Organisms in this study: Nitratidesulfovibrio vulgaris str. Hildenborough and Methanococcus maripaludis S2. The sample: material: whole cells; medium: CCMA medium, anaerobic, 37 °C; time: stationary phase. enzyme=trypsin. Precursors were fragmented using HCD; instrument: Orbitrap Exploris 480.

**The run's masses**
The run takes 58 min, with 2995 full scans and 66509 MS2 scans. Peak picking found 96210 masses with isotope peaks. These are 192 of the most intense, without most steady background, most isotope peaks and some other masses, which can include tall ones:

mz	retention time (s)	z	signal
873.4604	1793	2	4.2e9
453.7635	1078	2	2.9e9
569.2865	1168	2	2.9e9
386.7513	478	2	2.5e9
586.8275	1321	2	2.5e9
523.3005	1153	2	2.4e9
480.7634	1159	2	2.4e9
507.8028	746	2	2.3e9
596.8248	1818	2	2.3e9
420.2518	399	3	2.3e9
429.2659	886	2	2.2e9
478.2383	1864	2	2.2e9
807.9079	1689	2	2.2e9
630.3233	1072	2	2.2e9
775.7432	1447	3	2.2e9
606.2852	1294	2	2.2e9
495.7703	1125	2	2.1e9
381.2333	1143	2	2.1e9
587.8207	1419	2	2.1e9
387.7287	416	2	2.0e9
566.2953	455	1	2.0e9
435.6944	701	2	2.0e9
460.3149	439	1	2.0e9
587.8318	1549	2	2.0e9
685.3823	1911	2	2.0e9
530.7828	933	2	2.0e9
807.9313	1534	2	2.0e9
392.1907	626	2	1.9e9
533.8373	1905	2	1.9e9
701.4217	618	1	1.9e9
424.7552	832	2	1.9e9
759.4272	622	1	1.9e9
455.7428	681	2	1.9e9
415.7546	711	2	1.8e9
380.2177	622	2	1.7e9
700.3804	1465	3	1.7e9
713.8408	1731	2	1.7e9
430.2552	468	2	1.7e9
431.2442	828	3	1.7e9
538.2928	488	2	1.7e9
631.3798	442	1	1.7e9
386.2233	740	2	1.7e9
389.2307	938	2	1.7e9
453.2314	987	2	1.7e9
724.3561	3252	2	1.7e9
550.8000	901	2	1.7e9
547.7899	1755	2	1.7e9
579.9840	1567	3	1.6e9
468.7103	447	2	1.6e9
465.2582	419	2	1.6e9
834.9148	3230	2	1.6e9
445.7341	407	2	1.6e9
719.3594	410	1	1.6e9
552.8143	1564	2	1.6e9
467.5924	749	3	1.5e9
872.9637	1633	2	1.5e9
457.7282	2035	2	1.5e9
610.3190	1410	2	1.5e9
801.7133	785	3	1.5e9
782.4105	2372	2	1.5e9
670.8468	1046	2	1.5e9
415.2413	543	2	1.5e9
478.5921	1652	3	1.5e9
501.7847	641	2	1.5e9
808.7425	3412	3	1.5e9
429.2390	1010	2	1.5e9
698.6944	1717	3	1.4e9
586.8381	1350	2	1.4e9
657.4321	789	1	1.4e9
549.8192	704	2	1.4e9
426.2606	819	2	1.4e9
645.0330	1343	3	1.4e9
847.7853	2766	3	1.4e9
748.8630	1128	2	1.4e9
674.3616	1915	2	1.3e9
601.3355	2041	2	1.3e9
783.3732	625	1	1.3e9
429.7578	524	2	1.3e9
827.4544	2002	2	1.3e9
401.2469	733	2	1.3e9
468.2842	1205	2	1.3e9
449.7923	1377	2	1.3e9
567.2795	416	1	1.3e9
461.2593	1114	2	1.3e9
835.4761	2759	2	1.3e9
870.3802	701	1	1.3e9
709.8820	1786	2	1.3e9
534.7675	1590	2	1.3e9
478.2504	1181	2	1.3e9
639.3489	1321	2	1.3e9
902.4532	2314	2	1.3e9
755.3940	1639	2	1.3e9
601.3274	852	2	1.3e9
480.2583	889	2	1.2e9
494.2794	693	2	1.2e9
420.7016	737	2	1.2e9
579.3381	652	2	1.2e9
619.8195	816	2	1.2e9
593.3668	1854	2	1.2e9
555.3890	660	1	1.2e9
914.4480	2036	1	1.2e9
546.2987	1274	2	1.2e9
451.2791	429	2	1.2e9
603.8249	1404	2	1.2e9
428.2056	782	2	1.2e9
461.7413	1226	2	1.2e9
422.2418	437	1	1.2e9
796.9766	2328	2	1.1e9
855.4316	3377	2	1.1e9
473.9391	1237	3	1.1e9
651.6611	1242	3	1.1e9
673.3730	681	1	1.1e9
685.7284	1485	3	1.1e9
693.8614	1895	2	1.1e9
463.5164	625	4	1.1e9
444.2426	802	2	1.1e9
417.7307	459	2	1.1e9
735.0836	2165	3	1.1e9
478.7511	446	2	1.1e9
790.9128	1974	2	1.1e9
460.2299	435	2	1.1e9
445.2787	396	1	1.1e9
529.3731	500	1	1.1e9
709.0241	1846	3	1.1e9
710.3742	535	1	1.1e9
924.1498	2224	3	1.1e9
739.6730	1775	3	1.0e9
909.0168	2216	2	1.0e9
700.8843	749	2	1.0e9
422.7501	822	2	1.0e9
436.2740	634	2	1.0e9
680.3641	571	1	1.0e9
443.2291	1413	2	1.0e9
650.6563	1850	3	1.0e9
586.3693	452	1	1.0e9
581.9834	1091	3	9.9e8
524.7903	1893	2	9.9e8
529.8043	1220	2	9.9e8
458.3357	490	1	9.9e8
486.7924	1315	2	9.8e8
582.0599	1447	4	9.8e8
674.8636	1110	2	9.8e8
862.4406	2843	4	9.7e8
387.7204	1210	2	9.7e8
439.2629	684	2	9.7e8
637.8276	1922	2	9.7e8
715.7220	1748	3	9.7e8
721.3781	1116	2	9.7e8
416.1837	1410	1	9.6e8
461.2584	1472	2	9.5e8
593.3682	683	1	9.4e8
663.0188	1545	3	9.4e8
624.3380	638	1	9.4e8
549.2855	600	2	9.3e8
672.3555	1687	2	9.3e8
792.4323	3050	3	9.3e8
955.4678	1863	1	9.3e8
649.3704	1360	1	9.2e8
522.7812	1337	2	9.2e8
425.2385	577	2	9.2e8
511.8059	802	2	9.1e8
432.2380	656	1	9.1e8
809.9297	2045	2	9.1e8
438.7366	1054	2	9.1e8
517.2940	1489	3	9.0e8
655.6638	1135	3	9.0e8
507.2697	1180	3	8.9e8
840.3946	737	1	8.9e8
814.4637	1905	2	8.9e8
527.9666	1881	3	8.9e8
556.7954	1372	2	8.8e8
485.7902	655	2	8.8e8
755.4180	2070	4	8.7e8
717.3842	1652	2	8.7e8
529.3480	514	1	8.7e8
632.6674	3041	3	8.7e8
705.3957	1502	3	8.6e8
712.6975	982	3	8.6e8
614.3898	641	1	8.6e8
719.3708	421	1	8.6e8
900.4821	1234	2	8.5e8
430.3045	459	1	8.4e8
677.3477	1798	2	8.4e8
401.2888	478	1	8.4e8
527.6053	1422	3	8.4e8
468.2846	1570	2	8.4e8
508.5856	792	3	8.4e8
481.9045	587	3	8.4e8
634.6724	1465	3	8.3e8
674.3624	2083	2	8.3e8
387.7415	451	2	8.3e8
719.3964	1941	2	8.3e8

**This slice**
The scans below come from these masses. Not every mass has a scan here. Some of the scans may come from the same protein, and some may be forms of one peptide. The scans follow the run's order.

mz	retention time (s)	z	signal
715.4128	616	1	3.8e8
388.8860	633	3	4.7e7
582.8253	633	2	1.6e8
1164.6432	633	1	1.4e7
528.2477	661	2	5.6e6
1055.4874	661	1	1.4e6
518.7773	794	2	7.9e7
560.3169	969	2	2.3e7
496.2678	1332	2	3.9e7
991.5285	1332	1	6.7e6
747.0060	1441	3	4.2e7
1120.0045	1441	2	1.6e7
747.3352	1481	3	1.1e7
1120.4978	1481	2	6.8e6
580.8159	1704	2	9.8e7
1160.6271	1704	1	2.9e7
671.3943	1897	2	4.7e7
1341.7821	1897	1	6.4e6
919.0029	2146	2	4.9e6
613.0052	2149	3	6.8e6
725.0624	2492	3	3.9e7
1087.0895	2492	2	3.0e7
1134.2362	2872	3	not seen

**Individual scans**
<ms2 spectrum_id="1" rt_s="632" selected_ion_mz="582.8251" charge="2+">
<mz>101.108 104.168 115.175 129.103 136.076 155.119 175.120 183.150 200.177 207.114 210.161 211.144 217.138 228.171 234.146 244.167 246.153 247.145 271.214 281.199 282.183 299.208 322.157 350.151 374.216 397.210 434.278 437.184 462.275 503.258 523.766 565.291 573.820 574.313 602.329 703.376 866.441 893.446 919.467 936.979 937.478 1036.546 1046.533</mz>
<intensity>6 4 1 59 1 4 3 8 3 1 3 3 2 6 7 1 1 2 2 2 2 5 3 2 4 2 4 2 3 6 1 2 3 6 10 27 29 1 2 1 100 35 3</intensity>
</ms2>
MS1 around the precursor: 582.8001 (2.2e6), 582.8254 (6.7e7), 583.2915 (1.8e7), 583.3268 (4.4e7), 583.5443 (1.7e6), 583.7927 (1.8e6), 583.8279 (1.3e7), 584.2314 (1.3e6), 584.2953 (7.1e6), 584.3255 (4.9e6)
Assignment: KVAYTVEQAR (confident)
Marked peaks:
- a1, 101.108
- imm Y, 136.076
- y1, 175.120
- a2, 200.177
- b2-18, 210.161
- b2-17, 211.144
- b2, 228.171
- a3, 271.214
- b3-18, 281.199
- b3-17, 282.183
- b3, 299.208
- y3, 374.216
- a4, 434.278
- b4, 462.275
- y4, 503.258
- precursor-18^2+, 573.820
- precursor-17^2+, 574.313
- y5, 602.329
- y6, 703.376
- y7, 866.441
- y8-18, 919.467
- y8, 937.478
- y9, 1036.546

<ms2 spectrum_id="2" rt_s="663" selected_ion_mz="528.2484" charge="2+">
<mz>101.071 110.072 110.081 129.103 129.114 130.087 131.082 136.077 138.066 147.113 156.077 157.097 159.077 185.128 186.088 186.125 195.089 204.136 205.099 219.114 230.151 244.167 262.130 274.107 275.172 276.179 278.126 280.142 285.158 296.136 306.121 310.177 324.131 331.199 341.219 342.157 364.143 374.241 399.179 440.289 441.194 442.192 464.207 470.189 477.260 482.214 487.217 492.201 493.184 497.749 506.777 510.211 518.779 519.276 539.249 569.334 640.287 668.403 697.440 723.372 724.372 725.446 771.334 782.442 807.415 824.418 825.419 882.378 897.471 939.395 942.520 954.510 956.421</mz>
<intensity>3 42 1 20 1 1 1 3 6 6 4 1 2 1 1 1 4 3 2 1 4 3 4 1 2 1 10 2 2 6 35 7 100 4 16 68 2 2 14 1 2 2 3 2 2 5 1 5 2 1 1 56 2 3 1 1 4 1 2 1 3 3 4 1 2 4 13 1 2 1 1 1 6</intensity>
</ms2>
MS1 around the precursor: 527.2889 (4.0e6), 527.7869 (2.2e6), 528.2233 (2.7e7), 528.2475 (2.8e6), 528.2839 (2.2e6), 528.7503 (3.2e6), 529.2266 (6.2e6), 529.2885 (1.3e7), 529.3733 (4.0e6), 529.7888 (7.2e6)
Assignment: VGQMTNYDK (fairly confident)
Marked peaks:
- imm Q, 101.071
- a2, 129.103
- y1-17, 130.087
- imm Y, 136.077
- y1, 147.113
- b2, 157.097
- b3, 285.158
- y7-18^2+, 441.194
- y4, 539.249
- y5, 640.287
- y6, 771.334
- y7-17, 882.378
- y8-17, 939.395
- y8, 956.421
Probably mixed in: TGDNVEVPPK, charge 2, m/z 528.28; its peaks: b2 159.077, y2 244.167, b3 274.107, y3 341.219, y4 440.289, b5 487.217, y5 569.334, y6 668.403, y7 782.442, y8 897.471

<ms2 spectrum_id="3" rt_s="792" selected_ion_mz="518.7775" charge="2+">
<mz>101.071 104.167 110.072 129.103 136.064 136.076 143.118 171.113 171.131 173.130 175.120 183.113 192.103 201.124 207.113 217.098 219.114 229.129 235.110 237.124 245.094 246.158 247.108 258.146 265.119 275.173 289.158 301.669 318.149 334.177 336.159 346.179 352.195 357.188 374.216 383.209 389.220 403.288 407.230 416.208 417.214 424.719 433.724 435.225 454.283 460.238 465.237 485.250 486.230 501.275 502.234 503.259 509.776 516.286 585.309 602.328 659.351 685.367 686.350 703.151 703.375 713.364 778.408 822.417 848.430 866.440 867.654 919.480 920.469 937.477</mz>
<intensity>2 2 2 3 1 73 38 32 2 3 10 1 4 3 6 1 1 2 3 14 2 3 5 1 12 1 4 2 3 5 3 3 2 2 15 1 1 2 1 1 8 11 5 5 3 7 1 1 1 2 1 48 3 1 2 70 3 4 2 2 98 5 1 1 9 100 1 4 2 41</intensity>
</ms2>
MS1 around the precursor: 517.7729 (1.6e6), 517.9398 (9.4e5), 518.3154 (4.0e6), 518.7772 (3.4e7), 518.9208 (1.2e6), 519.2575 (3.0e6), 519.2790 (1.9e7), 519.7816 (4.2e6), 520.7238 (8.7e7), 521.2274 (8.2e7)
Relative to scan 1, the neutral mass is about 128.10 Da lighter. Recurring here: that scan's y1, y3, y4, y5, y6, y7 and y8. Shifted by that mass: that scan's b3 to 171.113 (b2 here), b4 to 334.177 (b3 here).
Assignment: VAYTVEQAR (confident)
Marked peaks:
- imm Q, 101.071
- imm Y, 136.076
- a2, 143.118
- b2, 171.113
- TV-28 internal, 173.130
- y1, 175.120
- TV-18 internal, 183.113
- TV internal, 201.124
- AY-28 internal, 207.113
- y2-17, 229.129
- AY internal, 235.110
- YT-28 internal, 237.124
- y2, 246.158
- YT-18 internal, 247.108
- YT internal, 265.119
- y5^2+, 301.669
- AYT-18 internal, 318.149
- b3, 334.177
- AYT internal, 336.159
- y6^2+, 352.195
- y3-17, 357.188
- y3, 374.216
- a4, 407.230
- b4-18, 417.214
- y7-18^2+, 424.719
- y7^2+, 433.724
- b4, 435.225
- y8-18^2+, 460.238
- y4-18, 485.250
- y4-17, 486.230
- y4, 503.259
- precursor-18^2+, 509.776
- b5-18, 516.286
- y5, 602.328
- y6-18, 685.367
- y6-17, 686.350
- y6, 703.375
- y7-18, 848.430
- y7, 866.440
- y8, 937.477

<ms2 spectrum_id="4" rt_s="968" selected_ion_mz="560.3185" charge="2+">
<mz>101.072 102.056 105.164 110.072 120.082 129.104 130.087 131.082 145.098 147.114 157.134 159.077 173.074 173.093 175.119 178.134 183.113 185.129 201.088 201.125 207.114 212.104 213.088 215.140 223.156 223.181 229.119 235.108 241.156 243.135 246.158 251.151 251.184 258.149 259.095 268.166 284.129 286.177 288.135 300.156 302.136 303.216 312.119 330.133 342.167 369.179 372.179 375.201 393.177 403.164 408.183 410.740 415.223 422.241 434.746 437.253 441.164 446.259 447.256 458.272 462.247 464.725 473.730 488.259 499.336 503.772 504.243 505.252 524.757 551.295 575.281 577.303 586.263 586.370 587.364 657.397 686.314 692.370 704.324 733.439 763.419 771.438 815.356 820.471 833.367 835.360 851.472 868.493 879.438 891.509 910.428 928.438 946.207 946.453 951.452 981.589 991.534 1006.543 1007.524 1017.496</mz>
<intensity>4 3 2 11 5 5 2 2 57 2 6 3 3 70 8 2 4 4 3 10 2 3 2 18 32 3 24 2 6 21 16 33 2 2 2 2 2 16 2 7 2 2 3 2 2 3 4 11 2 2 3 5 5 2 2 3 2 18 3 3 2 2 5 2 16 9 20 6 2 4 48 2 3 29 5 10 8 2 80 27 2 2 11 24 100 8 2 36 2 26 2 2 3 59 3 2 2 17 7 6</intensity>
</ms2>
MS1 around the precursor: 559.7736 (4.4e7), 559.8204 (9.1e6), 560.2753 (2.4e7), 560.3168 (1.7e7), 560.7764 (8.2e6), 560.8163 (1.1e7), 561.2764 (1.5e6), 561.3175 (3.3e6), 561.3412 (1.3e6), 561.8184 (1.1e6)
Assignment: LDASFSPVRK (confident)
Marked peaks:
- imm F, 120.082
- y1-18, 129.104
- y1-17, 130.087
- y1, 147.114
- a2, 201.125
- b2, 229.119
- b3, 300.156
- y2, 303.216
- b4-18, 369.179
- ASFS internal, 393.177
- y7^2+, 410.740
- y8-18^2+, 437.253
- y8^2+, 446.259
- y4, 499.336
- y9^2+, 503.772
- y5, 586.370
- y6, 733.439
- y7, 820.471
- y8, 891.509
- y9, 1006.543
Probably mixed in: TALEEAEEAR, charge 2, m/z 559.77; its peaks: b2 173.093, y1 175.119, y2 246.158, b3 286.177, y3 375.201, b4 415.223, y4 504.243, y5 575.281, y6 704.324, y7 833.367, y8 946.453, y9 1017.496

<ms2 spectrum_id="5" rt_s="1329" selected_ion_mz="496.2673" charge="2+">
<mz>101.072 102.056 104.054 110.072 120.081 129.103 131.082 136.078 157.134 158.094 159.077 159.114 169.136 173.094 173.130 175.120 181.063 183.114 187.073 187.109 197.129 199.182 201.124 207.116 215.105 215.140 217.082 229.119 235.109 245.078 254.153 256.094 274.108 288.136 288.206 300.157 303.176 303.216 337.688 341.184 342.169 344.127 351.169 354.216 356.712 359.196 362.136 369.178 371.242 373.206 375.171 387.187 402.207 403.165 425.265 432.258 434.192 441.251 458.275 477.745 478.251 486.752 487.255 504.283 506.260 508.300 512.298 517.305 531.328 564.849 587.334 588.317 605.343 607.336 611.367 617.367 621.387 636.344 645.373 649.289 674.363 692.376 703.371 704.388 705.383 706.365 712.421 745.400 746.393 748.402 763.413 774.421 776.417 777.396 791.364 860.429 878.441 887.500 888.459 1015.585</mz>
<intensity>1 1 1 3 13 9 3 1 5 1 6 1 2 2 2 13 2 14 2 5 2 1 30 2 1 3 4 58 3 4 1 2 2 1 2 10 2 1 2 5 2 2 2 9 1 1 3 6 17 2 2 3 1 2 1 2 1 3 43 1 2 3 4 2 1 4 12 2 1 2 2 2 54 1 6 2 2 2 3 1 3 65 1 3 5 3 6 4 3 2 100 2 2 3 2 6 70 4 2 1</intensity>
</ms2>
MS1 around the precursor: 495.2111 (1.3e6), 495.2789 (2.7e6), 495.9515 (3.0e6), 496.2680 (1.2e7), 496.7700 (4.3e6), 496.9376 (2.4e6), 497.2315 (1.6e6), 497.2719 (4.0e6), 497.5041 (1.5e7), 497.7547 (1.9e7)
Compared with scan 4, this peptide measures about 128.10 Da lighter. Recurring here: that scan's b2 and b3. Moved by the same mass: scan 4's y2 to 175.120 (y1 here), y4 to 371.242 (y3 here), y5 to 458.275 (y4 here), y6 to 605.343 (y5 here), y7 to 692.376 (y6 here).
Assignment: LDASFSPVR (confident)
Marked peaks:
- imm F, 120.081
- AS-28 internal, 131.082
- y1-17, 158.094
- AS internal, 159.077
- PV-28 internal, 169.136
- y1, 175.120
- DA internal, 187.073
- PV internal, 197.129
- a2, 201.124
- SF-28 internal, 207.116
- b2, 229.119
- SF internal, 235.109
- b3, 300.157
- y5^2+, 303.176
- y6-18^2+, 337.688
- y3-17, 354.216
- a4, 359.196
- b4-18, 369.178
- y3, 371.242
- y7-18^2+, 373.206
- b4, 387.187
- y4-17, 441.251
- y4, 458.275
- y5-18, 587.334
- y5-17, 588.317
- y5, 605.343
- y6-18, 674.363
- y6, 692.376
- y7-18, 745.400
- y7-17, 746.393
- y7, 763.413
- y8-18, 860.429
- y8, 878.441

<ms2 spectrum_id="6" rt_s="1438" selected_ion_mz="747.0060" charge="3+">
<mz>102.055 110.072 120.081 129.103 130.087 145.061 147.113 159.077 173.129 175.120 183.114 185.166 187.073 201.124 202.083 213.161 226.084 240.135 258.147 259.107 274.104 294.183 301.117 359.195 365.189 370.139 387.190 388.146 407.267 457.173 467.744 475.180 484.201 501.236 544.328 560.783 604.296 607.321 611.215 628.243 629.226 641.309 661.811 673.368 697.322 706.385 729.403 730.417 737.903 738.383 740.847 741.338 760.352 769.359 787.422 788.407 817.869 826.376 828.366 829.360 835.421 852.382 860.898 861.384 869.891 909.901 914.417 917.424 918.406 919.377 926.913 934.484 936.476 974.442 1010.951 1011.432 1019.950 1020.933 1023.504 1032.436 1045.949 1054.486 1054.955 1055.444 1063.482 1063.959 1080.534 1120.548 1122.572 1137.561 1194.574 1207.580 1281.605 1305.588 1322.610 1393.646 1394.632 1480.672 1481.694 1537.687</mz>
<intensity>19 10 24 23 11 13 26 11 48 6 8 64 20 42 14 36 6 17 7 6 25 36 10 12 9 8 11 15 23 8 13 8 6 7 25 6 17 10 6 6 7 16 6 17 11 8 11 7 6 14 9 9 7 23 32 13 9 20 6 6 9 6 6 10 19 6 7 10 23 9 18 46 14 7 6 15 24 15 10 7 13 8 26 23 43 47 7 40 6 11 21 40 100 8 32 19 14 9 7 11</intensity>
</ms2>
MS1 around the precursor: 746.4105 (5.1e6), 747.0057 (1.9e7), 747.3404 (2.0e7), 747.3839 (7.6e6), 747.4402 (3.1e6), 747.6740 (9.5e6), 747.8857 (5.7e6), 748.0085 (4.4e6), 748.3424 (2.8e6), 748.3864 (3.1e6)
Assignment: ISGENSNGSADSGEFNEHLFK (confident)
Marked peaks:
- imm E, 102.055
- imm H, 110.072
- imm F, 120.081
- y1-18, 129.103
- y1-17, 130.087
- SG internal, 145.061
- y1, 147.113
- SA internal, 159.077
- a2, 173.129
- b2-18, 183.114
- GE internal, 187.073
- b2, 201.124
- NS internal, 202.083
- b3-18, 240.135
- b3, 258.147
- SNG internal, 259.107
- SGE internal, 274.104
- y2, 294.183
- GEN internal, 301.117
- a4, 359.195
- b4, 387.190
- SGEN internal, 388.146
- y3, 407.267
- y7^2+, 467.744
- b5-17, 484.201
- b5, 501.236
- y4, 544.328
- y9^2+, 560.783
- y10^2+, 604.296
- y11^2+, 661.811
- y5, 673.368
- y12^2+, 697.322
- y13^2+, 740.847
- precursor-17^3+, 741.338
- y14-18^2+, 760.352
- y14^2+, 769.359
- y6, 787.422
- y15-17^2+, 817.869
- y15^2+, 826.376
- b9-18, 828.366
- y16-18^2+, 860.898
- y16-17^2+, 861.384
- y16^2+, 869.891
- y17-17^2+, 918.406
- y17^2+, 926.913
- y7, 934.484
- y19-18^2+, 1010.951
- y19-17^2+, 1011.432
- y19^2+, 1019.950
- b11, 1032.436
- y20-17^2+, 1054.955
- y9, 1120.548
- y10, 1207.580
- y11-17, 1305.588
- y11, 1322.610
- y12, 1393.646
- y13, 1480.672
- y14, 1537.687
Probably mixed in: IVSGGGSTEVELSMK, charge 2, m/z 747.38; its peaks: b2 213.161, y3 365.189, y6 706.385, y8 936.476, y9 1023.504, y10 1080.534, y12 1194.574, y13 1281.605

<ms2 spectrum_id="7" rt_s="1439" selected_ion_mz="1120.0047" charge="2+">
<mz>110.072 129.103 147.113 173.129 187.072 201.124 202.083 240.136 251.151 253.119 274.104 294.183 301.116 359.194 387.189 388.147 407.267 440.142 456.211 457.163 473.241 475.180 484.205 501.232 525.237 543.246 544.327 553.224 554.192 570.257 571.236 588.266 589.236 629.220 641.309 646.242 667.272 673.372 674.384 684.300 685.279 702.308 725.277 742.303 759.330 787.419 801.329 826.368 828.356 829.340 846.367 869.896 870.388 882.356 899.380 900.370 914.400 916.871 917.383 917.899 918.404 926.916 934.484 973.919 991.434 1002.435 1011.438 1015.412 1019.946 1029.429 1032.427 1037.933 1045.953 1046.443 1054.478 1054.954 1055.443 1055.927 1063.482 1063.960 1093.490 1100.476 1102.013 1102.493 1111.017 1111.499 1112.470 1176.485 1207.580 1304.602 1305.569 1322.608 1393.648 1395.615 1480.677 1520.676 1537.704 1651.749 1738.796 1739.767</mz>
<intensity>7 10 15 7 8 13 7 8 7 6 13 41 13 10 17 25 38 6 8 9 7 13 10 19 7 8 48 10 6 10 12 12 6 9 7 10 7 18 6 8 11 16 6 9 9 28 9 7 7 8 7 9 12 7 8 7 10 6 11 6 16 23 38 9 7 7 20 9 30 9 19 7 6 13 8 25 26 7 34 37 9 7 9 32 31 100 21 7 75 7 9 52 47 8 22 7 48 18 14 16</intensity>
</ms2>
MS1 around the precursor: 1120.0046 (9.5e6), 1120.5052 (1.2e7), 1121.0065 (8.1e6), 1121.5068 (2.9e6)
Same neutral mass as scan 6, at another charge and at about the same time. The peaks in common include scan 6's y11, y12, y13, y14, y15^2+, y16^2+, y17^2+ and y19^2+.
Assignment: ISGENSNGSADSGEFNEHLFK (confident)
Marked peaks:
- imm H, 110.072
- y1-18, 129.103
- y1, 147.113
- a2, 173.129
- GE internal, 187.072
- b2, 201.124
- NS internal, 202.083
- b3-18, 240.136
- HL internal, 251.151
- SGE internal, 274.104
- y2, 294.183
- GEN internal, 301.116
- a4, 359.194
- b4, 387.189
- SGEN internal, 388.147
- y3, 407.267
- a5, 473.241
- b5-17, 484.205
- b5, 501.232
- y4, 544.327
- b6-18, 570.257
- b6-17, 571.236
- b6, 588.266
- y5, 673.372
- b7-18, 684.300
- b7-17, 685.279
- b7, 702.308
- b8-17, 742.303
- b8, 759.330
- y6, 787.419
- y15^2+, 826.368
- b9-18, 828.356
- b9-17, 829.340
- b9, 846.367
- y16^2+, 869.896
- b10-17, 900.370
- b18^2+, 916.871
- y17-18^2+, 917.899
- y17-17^2+, 918.404
- y17^2+, 926.916
- y7, 934.484
- y18^2+, 991.434
- y19-17^2+, 1011.438
- b11-17, 1015.412
- y19^2+, 1019.946
- b11, 1032.427
- y20-17^2+, 1054.954
- precursor-17^2+, 1111.499
- b13, 1176.485
- y10, 1207.580
- y11-18, 1304.602
- y11-17, 1305.569
- y11, 1322.608
- y12, 1393.648
- y13, 1480.677
- y14-17, 1520.676
- y14, 1537.704
- y15, 1651.749

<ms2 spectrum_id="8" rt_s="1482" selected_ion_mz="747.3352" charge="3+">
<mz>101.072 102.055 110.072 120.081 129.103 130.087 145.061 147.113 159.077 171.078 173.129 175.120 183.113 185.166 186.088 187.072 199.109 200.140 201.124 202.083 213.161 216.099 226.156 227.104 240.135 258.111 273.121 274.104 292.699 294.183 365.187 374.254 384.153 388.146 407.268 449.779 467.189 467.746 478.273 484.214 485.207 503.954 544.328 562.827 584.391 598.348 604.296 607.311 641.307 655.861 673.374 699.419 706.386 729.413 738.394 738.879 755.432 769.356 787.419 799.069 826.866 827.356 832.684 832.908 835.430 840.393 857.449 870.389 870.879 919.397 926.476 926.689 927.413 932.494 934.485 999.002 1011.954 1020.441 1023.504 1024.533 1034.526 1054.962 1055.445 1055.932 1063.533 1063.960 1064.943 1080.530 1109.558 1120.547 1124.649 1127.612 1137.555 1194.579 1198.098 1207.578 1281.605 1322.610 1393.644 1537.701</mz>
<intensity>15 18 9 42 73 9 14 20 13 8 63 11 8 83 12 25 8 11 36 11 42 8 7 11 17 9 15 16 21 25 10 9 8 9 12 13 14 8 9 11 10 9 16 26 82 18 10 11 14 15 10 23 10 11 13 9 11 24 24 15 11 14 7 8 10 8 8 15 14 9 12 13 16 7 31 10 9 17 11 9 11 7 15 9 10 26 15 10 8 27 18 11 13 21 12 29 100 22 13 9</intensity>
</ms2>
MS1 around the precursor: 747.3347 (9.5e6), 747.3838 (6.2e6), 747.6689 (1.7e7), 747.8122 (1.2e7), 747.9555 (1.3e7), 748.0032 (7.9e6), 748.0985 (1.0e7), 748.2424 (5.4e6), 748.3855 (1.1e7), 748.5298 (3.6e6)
Against scan 6, the neutral mass is about 0.99 Da heavier. The peaks in common include scan 6's y7^2+, y9, y10, y10^2+, y11, y12, y14 and y14^2+. Moved by the same mass, divided by the ion's charge: that scan's y15^2+ to 826.866, y16^2+ to 870.389, y17^2+ to 927.413, y19^2+ to 1020.441.
Assignment: ISGENSN[+0.9840]GSADSGEFNEHLFK (confident)
Marked peaks:
- imm E, 102.055
- imm H, 110.072
- imm F, 120.081
- y1-18, 129.103
- y1-17, 130.087
- y1, 147.113
- a2, 173.129
- b2-18, 183.113
- b2, 201.124
- GSA internal, 216.099
- b3-18, 240.135
- SGE internal, 274.104
- y2, 294.183
- SGEN internal, 388.146
- y3, 407.268
- y7^2+, 467.746
- b5-17, 484.214
- y4, 544.328
- y10^2+, 604.296
- y5, 673.374
- y14^2+, 769.356
- y6, 787.419
- y15^2+, 826.866
- y16^2+, 870.389
- y17^2+, 927.413
- y7, 934.485
- y19^2+, 1020.441
- y20-18^2+, 1054.962
- y20-17^2+, 1055.445
- y8, 1063.533
- y20^2+, 1063.960
- y9, 1120.547
- y10, 1207.578
- y11, 1322.610
- y12, 1393.644
- y14, 1537.701

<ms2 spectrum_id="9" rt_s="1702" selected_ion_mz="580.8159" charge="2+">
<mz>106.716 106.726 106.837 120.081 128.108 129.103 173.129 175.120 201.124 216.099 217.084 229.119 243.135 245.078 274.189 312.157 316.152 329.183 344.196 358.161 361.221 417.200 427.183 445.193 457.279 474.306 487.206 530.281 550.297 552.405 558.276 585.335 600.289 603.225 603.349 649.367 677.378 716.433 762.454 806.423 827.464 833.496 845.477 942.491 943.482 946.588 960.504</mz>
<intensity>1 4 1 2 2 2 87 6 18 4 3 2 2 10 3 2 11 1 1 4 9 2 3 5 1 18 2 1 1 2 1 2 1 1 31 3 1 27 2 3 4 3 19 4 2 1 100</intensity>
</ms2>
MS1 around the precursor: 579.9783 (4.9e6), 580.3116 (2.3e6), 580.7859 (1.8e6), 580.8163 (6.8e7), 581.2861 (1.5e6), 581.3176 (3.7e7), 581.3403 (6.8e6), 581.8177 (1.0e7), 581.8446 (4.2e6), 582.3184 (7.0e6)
Assignment: SIDELELSVR (confident)
Marked peaks:
- a2, 173.129
- y1, 175.120
- b2, 201.124
- DE-28 internal, 217.084
- ID internal, 229.119
- EL internal, 243.135
- DE internal, 245.078
- y2, 274.189
- b3, 316.152
- y3-17, 344.196
- IDE internal, 358.161
- y3, 361.221
- a4, 417.200
- b4-18, 427.183
- b4, 445.193
- y4-17, 457.279
- y4, 474.306
- DELE internal, 487.206
- a5, 530.281
- b5, 558.276
- y5-18, 585.335
- y5, 603.349
- y6, 716.433
- y7-18, 827.464
- y7, 845.477
- y8-18, 942.491
- y8-17, 943.482
- y8, 960.504
Probably mixed in: TNIALVGGFAAK, charge 2, m/z 581.34; its peaks: b2 216.099, b3 329.183, y6 550.297, y7 649.367, y8 762.454, y9 833.496

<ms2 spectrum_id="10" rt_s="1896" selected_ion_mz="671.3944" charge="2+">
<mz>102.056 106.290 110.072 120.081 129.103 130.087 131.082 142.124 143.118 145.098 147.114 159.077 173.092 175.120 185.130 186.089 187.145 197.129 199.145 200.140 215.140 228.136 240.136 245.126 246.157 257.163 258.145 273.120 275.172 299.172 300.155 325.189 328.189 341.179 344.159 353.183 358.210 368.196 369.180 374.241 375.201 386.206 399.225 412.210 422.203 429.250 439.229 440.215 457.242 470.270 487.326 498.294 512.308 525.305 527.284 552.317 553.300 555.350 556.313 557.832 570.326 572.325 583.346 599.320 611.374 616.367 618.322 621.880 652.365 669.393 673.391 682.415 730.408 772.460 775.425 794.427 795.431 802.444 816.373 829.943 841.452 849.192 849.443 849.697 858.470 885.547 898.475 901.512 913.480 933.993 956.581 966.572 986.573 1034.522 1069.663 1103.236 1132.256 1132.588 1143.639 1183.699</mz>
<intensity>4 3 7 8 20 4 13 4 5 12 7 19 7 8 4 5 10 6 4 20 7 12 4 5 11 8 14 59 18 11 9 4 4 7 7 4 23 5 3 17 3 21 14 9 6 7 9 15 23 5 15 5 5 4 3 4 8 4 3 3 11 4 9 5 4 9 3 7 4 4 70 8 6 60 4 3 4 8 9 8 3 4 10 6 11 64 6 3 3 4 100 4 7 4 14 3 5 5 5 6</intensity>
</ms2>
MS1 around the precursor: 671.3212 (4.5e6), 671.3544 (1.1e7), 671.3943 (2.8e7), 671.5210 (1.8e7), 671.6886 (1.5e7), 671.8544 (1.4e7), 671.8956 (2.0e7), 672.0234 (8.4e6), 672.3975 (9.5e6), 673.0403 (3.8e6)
Assignment: SANIALVGELVQK (confident)
Marked peaks:
- imm E, 102.056
- y1-18, 129.103
- y1-17, 130.087
- a2, 131.082
- y1, 147.114
- b2, 159.077
- IA internal, 185.130
- AN internal, 186.089
- NI-28 internal, 200.140
- NI internal, 228.136
- a3, 245.126
- y2-18, 257.163
- y2-17, 258.145
- b3, 273.120
- y2, 275.172
- ANI internal, 299.172
- GEL internal, 300.155
- y6-18^2+, 328.189
- a4, 358.210
- b4-18, 368.196
- b4-17, 369.180
- y3, 374.241
- b4, 386.206
- LVGE internal, 399.225
- a5, 429.250
- b5-18, 439.229
- b5-17, 440.215
- b5, 457.242
- y4, 487.326
- b6-18, 552.317
- b6-17, 553.300
- b6, 570.326
- y11-18^2+, 583.346
- y5, 616.367
- b7-17, 652.365
- b7, 669.393
- y6, 673.391
- y7, 772.460
- y8, 885.547
- y9, 956.581
- y10, 1069.663
- y11, 1183.699

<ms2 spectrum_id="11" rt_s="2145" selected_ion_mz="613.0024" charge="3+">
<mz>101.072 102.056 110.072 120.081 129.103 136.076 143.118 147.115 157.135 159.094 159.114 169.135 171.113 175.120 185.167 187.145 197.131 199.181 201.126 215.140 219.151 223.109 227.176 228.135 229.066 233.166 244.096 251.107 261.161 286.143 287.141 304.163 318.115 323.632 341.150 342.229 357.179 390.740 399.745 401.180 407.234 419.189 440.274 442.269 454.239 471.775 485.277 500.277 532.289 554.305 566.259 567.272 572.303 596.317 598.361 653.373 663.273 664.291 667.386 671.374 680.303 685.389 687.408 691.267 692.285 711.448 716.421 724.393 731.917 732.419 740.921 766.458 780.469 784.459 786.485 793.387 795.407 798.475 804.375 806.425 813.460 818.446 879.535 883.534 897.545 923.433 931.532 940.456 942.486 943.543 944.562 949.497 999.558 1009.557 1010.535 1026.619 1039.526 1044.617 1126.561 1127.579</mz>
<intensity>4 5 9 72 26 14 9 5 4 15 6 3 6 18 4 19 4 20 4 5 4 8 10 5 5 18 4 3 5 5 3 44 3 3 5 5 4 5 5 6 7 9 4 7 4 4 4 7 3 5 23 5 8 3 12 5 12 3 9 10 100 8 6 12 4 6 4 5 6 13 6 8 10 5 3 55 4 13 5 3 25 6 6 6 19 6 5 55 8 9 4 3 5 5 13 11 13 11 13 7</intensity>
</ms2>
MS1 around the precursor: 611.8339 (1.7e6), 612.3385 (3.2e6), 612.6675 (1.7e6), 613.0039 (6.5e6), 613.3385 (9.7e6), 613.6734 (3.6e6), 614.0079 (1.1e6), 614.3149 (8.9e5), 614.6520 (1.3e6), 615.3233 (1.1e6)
Assignment: IIKDQISVFINFDER (confident)
Marked peaks:
- imm Q, 101.072
- imm E, 102.056
- imm F, 120.081
- b3-18^2+, 169.135
- y1, 175.120
- a2, 199.181
- IS internal, 201.126
- b2, 227.176
- IN internal, 228.135
- FI-28 internal, 233.166
- DQ internal, 244.096
- FI internal, 261.161
- y2, 304.163
- DQI internal, 357.179
- b7-18^2+, 390.740
- b7^2+, 399.745
- y3-18, 401.180
- y3, 419.189
- b8-18^2+, 440.274
- IKDQ internal, 485.277
- y4, 566.259
- b5, 598.361
- y5-17, 663.273
- y5, 680.303
- b6, 711.448
- b7-18, 780.469
- y6, 793.387
- b7, 798.475
- b8-18, 879.535
- b8, 897.545
- y7-17, 923.433
- y7, 940.456
- y8, 1039.526
- b9, 1044.617
- y9, 1126.561

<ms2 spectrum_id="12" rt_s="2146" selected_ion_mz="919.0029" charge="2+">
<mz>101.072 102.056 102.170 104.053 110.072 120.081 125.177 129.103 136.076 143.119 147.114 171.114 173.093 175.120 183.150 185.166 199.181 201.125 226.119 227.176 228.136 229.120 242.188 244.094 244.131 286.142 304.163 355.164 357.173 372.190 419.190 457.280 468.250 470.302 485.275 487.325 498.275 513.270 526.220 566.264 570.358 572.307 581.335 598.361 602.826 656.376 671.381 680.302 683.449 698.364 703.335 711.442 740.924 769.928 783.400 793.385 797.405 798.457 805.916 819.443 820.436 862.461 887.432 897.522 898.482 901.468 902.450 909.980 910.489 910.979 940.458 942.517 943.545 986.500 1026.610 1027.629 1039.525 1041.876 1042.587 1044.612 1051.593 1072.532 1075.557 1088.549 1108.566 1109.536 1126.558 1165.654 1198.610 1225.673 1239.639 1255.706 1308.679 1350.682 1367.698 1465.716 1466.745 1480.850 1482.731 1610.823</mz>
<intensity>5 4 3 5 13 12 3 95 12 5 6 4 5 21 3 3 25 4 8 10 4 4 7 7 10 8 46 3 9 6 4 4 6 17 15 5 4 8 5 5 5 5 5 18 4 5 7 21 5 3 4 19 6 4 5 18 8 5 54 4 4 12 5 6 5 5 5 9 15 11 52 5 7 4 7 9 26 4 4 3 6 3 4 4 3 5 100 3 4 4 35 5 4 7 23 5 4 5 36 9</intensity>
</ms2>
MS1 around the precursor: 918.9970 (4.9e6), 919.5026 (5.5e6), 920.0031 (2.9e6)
Same neutral mass as scan 11, in a different charge state and at about the same time. Shared peaks include that scan's y2, y3, y4, y5, y6, y7, y8 and y9.
Assignment: IIKDQISVFINFDER (confident)
Marked peaks:
- imm Q, 101.072
- imm E, 102.056
- imm F, 120.081
- y1, 175.120
- a2, 199.181
- IS internal, 201.125
- b2, 227.176
- IN internal, 228.136
- IK internal, 242.188
- DQ internal, 244.094
- KD internal, 244.131
- y2, 304.163
- KDQ internal, 372.190
- y3, 419.190
- b4, 470.302
- IKDQ internal, 485.275
- y4, 566.264
- b5-17, 581.335
- b5, 598.361
- y5, 680.302
- a6, 683.449
- b6, 711.442
- y6, 793.385
- y13-17^2+, 797.405
- y13^2+, 805.916
- y14^2+, 862.461
- precursor-17^2+, 910.489
- y7, 940.458
- b9-18, 1026.610
- y8, 1039.525
- b9, 1044.612
- y9-17, 1109.536
- y9, 1126.558
- y10, 1239.639
- y11-17, 1350.682
- y11, 1367.698
- y12-17, 1465.716
- y12, 1482.731
- y13, 1610.823

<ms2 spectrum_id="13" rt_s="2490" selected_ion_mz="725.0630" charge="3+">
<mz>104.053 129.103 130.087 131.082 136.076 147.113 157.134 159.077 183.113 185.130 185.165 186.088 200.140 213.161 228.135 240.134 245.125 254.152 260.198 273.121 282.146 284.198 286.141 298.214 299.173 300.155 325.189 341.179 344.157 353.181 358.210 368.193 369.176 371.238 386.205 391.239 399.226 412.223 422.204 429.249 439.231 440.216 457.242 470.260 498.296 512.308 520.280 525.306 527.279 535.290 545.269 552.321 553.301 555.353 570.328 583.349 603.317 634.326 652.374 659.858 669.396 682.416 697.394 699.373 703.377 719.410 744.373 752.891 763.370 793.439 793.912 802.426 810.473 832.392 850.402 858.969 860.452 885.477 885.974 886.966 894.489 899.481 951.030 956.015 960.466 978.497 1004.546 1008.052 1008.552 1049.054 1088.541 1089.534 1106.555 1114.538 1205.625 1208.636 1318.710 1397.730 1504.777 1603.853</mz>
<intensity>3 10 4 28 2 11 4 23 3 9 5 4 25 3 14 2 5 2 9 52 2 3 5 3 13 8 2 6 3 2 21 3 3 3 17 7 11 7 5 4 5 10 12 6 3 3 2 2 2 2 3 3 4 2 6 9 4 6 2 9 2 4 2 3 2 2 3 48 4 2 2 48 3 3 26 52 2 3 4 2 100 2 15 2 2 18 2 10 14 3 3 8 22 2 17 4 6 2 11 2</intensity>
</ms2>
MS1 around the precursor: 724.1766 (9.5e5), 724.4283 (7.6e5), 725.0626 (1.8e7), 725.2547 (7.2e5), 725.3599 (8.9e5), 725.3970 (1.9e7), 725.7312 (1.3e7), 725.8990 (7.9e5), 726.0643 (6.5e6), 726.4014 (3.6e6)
Compared with scan 10, this peptide measures about 831.39 Da heavier. Recurring here: scan 10's b2, b3, b4, b5, b6, b7 and y1. Moved by the same mass: scan 10's y2 to 1106.555 (y9 here), y3 to 1205.625 (y10 here), y4 to 1318.710 (y11 here), y6 to 1504.777 (y13 here), y7 to 1603.853 (y14 here).
Assignment: SANIALVGELVQKSENEMLK (confident)
Marked peaks:
- imm M, 104.053
- y1-18, 129.103
- y1-17, 130.087
- a2, 131.082
- y1, 147.113
- IA-28 internal, 157.134
- b2, 159.077
- IA internal, 185.130
- LV-28 internal, 185.165
- AN internal, 186.088
- NI-28 internal, 200.140
- LV internal, 213.161
- NI internal, 228.135
- a3, 245.125
- y2, 260.198
- b3, 273.121
- GEL-18 internal, 282.146
- ALV internal, 284.198
- VGE internal, 286.141
- IAL internal, 298.214
- ANI internal, 299.173
- GEL internal, 300.155
- a4, 358.210
- b4-18, 368.193
- b4-17, 369.176
- b4, 386.205
- y3, 391.239
- LVGE internal, 399.226
- a5, 429.249
- b5-18, 439.231
- b5-17, 440.216
- b5, 457.242
- ELVQ internal, 470.260
- y4, 520.280
- y9-17^2+, 545.269
- b6-18, 552.321
- b6-17, 553.301
- b6, 570.328
- y10^2+, 603.317
- y5, 634.326
- b7-17, 652.374
- y11^2+, 659.858
- b7, 669.396
- b14-17^2+, 697.394
- y13-17^2+, 744.373
- y13^2+, 752.891
- y6, 763.370
- y14-17^2+, 793.912
- y14^2+, 802.426
- y7-18, 832.392
- y7, 850.402
- y15^2+, 858.969
- y16-18^2+, 885.477
- y16-17^2+, 885.974
- y16^2+, 894.489
- y17^2+, 951.030
- y8, 978.497
- y18^2+, 1008.052
- y18^2+ isotope, 1008.552
- y9-18, 1088.541
- y9-17, 1089.534
- y9, 1106.555
- y10, 1205.625
- y11, 1318.710
- y13, 1504.777
- y14, 1603.853

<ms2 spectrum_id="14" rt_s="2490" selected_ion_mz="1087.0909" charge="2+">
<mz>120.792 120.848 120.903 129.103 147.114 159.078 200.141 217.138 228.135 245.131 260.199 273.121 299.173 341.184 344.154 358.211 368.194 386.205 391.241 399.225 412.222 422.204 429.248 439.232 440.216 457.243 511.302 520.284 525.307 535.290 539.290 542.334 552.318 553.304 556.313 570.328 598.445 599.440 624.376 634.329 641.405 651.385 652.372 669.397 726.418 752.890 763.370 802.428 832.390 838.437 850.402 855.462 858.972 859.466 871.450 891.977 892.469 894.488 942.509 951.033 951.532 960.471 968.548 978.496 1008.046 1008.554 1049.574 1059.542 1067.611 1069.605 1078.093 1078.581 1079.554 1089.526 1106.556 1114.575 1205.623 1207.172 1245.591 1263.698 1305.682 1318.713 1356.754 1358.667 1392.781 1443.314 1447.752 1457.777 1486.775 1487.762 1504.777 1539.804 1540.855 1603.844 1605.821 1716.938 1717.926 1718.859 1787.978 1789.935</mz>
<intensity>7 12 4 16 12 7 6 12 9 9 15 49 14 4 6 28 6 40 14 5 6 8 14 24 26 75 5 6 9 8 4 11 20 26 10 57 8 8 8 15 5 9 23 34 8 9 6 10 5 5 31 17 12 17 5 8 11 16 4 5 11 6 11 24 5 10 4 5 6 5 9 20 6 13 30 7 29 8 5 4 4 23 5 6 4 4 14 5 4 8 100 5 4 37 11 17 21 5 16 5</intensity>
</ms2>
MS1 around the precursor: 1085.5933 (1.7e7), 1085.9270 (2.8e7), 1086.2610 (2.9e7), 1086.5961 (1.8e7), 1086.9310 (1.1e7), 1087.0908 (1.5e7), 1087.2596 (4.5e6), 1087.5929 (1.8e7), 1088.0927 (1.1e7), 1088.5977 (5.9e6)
The same neutral mass as scan 13, at another charge and at about the same time. Recurring here: scan 13's y13, y13^2+, y14, y14^2+, y15^2+, y16^2+, y17^2+ and y18^2+.
Assignment: SANIALVGELVQKSENEMLK (confident)
Marked peaks:
- y1-18, 129.103
- y1, 147.114
- b2, 159.078
- NI-28 internal, 200.141
- NI internal, 228.135
- y2, 260.199
- b3, 273.121
- ANI internal, 299.173
- a4, 358.211
- b4-18, 368.194
- b4, 386.205
- y3, 391.241
- LVGE internal, 399.225
- a5, 429.248
- b5-18, 439.232
- b5-17, 440.216
- b5, 457.243
- y4, 520.284
- a6, 542.334
- b6-18, 552.318
- b6-17, 553.304
- b6, 570.328
- y5, 634.329
- a7, 641.405
- b7-18, 651.385
- b7-17, 652.372
- b7, 669.397
- b8, 726.418
- y13^2+, 752.890
- y6, 763.370
- y14^2+, 802.428
- y7-18, 832.390
- b9-17, 838.437
- y7, 850.402
- b9, 855.462
- y15^2+, 858.972
- y15^2+ isotope, 859.466
- b17^2+, 891.977
- y16^2+, 894.488
- y17-17^2+, 942.509
- y17^2+, 951.033
- y17^2+ isotope, 951.532
- b10, 968.548
- y8, 978.496
- y18^2+, 1008.046
- y18^2+ isotope, 1008.554
- b11, 1067.611
- precursor-17^2+, 1078.581
- y9-17, 1089.526
- y9, 1106.556
- y10, 1205.623
- y11, 1318.713
- b14-18, 1392.781
- y12, 1447.752
- y13-18, 1486.775
- y13-17, 1487.762
- y13, 1504.777
- y14, 1603.844
- y15, 1716.938
- y16, 1787.978

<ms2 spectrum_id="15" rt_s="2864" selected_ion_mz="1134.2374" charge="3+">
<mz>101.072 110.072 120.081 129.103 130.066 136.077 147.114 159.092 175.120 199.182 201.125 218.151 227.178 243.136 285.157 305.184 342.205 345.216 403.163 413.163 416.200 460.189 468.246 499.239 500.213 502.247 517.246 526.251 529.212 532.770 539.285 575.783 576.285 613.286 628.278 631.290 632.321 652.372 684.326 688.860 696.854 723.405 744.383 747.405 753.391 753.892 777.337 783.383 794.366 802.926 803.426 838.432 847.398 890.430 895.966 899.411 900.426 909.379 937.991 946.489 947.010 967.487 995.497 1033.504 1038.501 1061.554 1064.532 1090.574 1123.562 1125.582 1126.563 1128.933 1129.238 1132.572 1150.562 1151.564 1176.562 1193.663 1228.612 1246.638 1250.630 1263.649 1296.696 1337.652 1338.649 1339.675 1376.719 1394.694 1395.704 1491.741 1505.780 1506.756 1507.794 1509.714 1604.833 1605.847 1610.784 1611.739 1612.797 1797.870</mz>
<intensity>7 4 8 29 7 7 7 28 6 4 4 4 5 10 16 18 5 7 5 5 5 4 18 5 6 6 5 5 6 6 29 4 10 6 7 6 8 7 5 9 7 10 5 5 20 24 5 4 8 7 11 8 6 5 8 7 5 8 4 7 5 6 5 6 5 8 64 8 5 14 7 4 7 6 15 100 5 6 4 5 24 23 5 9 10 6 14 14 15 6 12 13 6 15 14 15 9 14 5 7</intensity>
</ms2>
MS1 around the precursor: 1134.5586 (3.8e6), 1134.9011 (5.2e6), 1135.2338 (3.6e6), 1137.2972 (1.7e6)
Assignment: VGQMTNYDKLILEVWTDGSVSPEDAIAYSAK (confident)
Marked peaks:
- imm Q, 101.072
- a2, 129.103
- imm Y, 136.077
- y1, 147.114
- imm W, 159.092
- LI-28 internal, 199.182
- y2-17, 201.125
- y2, 218.151
- LI internal, 227.178
- LE internal, 243.136
- b3, 285.157
- y3, 305.184
- LEV internal, 342.205
- WTD internal, 403.163
- b4, 416.200
- y4, 468.246
- b5-18, 499.239
- b5-17, 500.213
- b5, 517.246
- PEDAI internal, 526.251
- y10^2+, 532.770
- y5, 539.285
- b10^2+, 575.783
- y11^2+, 576.285
- b6-18, 613.286
- b6, 631.290
- b11^2+, 632.321
- y6, 652.372
- b12^2+, 688.860
- y7, 723.405
- b13-18^2+, 744.383
- b13^2+, 753.391
- b13^2+ isotope, 753.892
- b7-17, 777.337
- b14^2+, 802.926
- b14^2+ isotope, 803.426
- y8, 838.432
- b15^2+, 895.966
- b8, 909.379
- b16^2+, 946.489
- y9, 967.487
- b17-17^2+, 995.497
- y10, 1064.532
- b10, 1150.562
- y11, 1151.564
- y23^2+, 1246.638
- y12, 1250.630
- b11, 1263.649
- y13, 1337.652
- y13 isotope, 1338.649
- b12, 1376.719
- y14, 1394.694
- y14 isotope, 1395.704
- b13, 1505.780
- y15, 1509.714
- b14, 1604.833
- b14 isotope, 1605.847
- y16, 1610.784

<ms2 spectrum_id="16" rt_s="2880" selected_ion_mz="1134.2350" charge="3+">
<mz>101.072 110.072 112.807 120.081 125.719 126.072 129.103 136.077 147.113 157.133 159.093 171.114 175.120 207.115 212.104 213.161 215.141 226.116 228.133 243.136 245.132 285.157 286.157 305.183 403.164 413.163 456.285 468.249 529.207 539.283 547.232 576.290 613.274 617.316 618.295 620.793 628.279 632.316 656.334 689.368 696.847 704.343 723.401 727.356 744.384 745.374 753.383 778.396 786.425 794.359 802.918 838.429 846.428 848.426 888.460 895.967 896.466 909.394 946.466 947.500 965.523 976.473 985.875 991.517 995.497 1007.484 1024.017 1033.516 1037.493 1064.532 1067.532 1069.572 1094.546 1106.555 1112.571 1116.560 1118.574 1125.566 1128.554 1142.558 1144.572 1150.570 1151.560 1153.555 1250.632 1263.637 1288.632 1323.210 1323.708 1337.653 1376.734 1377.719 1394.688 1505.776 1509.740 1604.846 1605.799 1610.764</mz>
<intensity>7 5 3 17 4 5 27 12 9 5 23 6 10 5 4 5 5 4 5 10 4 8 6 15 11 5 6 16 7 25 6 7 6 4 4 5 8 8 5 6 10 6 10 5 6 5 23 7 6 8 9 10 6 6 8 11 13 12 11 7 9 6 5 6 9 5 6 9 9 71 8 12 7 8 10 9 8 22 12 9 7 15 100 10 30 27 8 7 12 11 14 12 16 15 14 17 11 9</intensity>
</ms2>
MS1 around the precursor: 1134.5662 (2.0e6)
The same precursor as scan 15 and at about the same time. Recurring here: scan 15's y10, y11, y11^2+, y12, y13, y14, y15 and y16.
Assignment: VGQMTNYDKLILEVWTDGSVSPEDAIAYSAK (confident)
Marked peaks:
- imm Q, 101.072
- a2, 129.103
- imm Y, 136.077
- y1, 147.113
- imm W, 159.093
- LE-28 internal, 215.141
- y4-17^2+, 226.116
- LE internal, 243.136
- b3, 285.157
- VW internal, 286.157
- y3, 305.183
- WTD internal, 403.164
- y4, 468.249
- y5, 539.283
- y11^2+, 576.290
- b6-18, 613.274
- y12-17^2+, 617.316
- b11^2+, 632.316
- y7, 723.401
- b13-18^2+, 744.384
- b13^2+, 753.383
- b7, 794.359
- b14^2+, 802.918
- y8, 838.429
- b15^2+, 895.967
- b15^2+ isotope, 896.466
- b8, 909.394
- b16^2+, 946.466
- b17-17^2+, 995.497
- b18-17^2+, 1024.017
- b9, 1037.493
- y10, 1064.532
- b19-17^2+, 1067.532
- b20-18^2+, 1116.560
- b20^2+, 1125.566
- precursor-17^3+, 1128.554
- b10, 1150.570
- y11, 1151.560
- y12, 1250.632
- b11, 1263.637
- y13, 1337.653
- b12, 1376.734
- y14, 1394.688
- b13, 1505.776
- y15, 1509.740
- b14, 1604.846
- y16, 1610.764

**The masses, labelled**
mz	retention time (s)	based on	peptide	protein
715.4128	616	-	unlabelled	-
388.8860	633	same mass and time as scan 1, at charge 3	KVAYTVEQAR	rpoA
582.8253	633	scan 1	KVAYTVEQAR	rpoA
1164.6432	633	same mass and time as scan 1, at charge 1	KVAYTVEQAR	rpoA
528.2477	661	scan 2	VGQMTNYDK	rpoA
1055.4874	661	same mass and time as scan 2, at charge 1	VGQMTNYDK	rpoA
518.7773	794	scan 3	VAYTVEQAR	rpoA
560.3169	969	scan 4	LDASFSPVRK	rpoA
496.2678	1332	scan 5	LDASFSPVR	rpoA
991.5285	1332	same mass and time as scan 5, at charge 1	LDASFSPVR	rpoA
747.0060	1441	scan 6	ISGENSNGSADSGEFNEHLFK	rpoA
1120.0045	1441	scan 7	ISGENSNGSADSGEFNEHLFK	rpoA
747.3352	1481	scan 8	ISGENSN[+0.9840]GSADSGEFNEHLFK	rpoA
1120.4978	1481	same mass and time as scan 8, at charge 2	ISGENSN[+0.9840]GSADSGEFNEHLFK	rpoA
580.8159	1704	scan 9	SIDELELSVR	rpoA
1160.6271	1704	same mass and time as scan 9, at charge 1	SIDELELSVR	rpoA
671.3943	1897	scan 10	SANIALVGELVQK	rpoA
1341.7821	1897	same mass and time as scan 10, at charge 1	SANIALVGELVQK	rpoA
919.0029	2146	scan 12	IIKDQISVFINFDER	rpoA
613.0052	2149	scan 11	IIKDQISVFINFDER	rpoA
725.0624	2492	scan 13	SANIALVGELVQKSENEMLK	rpoA
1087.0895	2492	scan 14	SANIALVGELVQKSENEMLK	rpoA
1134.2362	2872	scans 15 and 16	VGQMTNYDKLILEVWTDGSVSPEDAIAYSAK	rpoA

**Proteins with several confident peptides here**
- Scans 1, 2, 3, 4, 5, 6, 7, 8, 9, 10, 11, 12, 13, 14, 15 and 16: 11 peptides of DNA-directed RNA polymerase subunit alpha (rpoA, Q72CF4, Nitratidesulfovibrio vulgaris). These scans cover residues 181-276 and 283-302 of its 347 residues.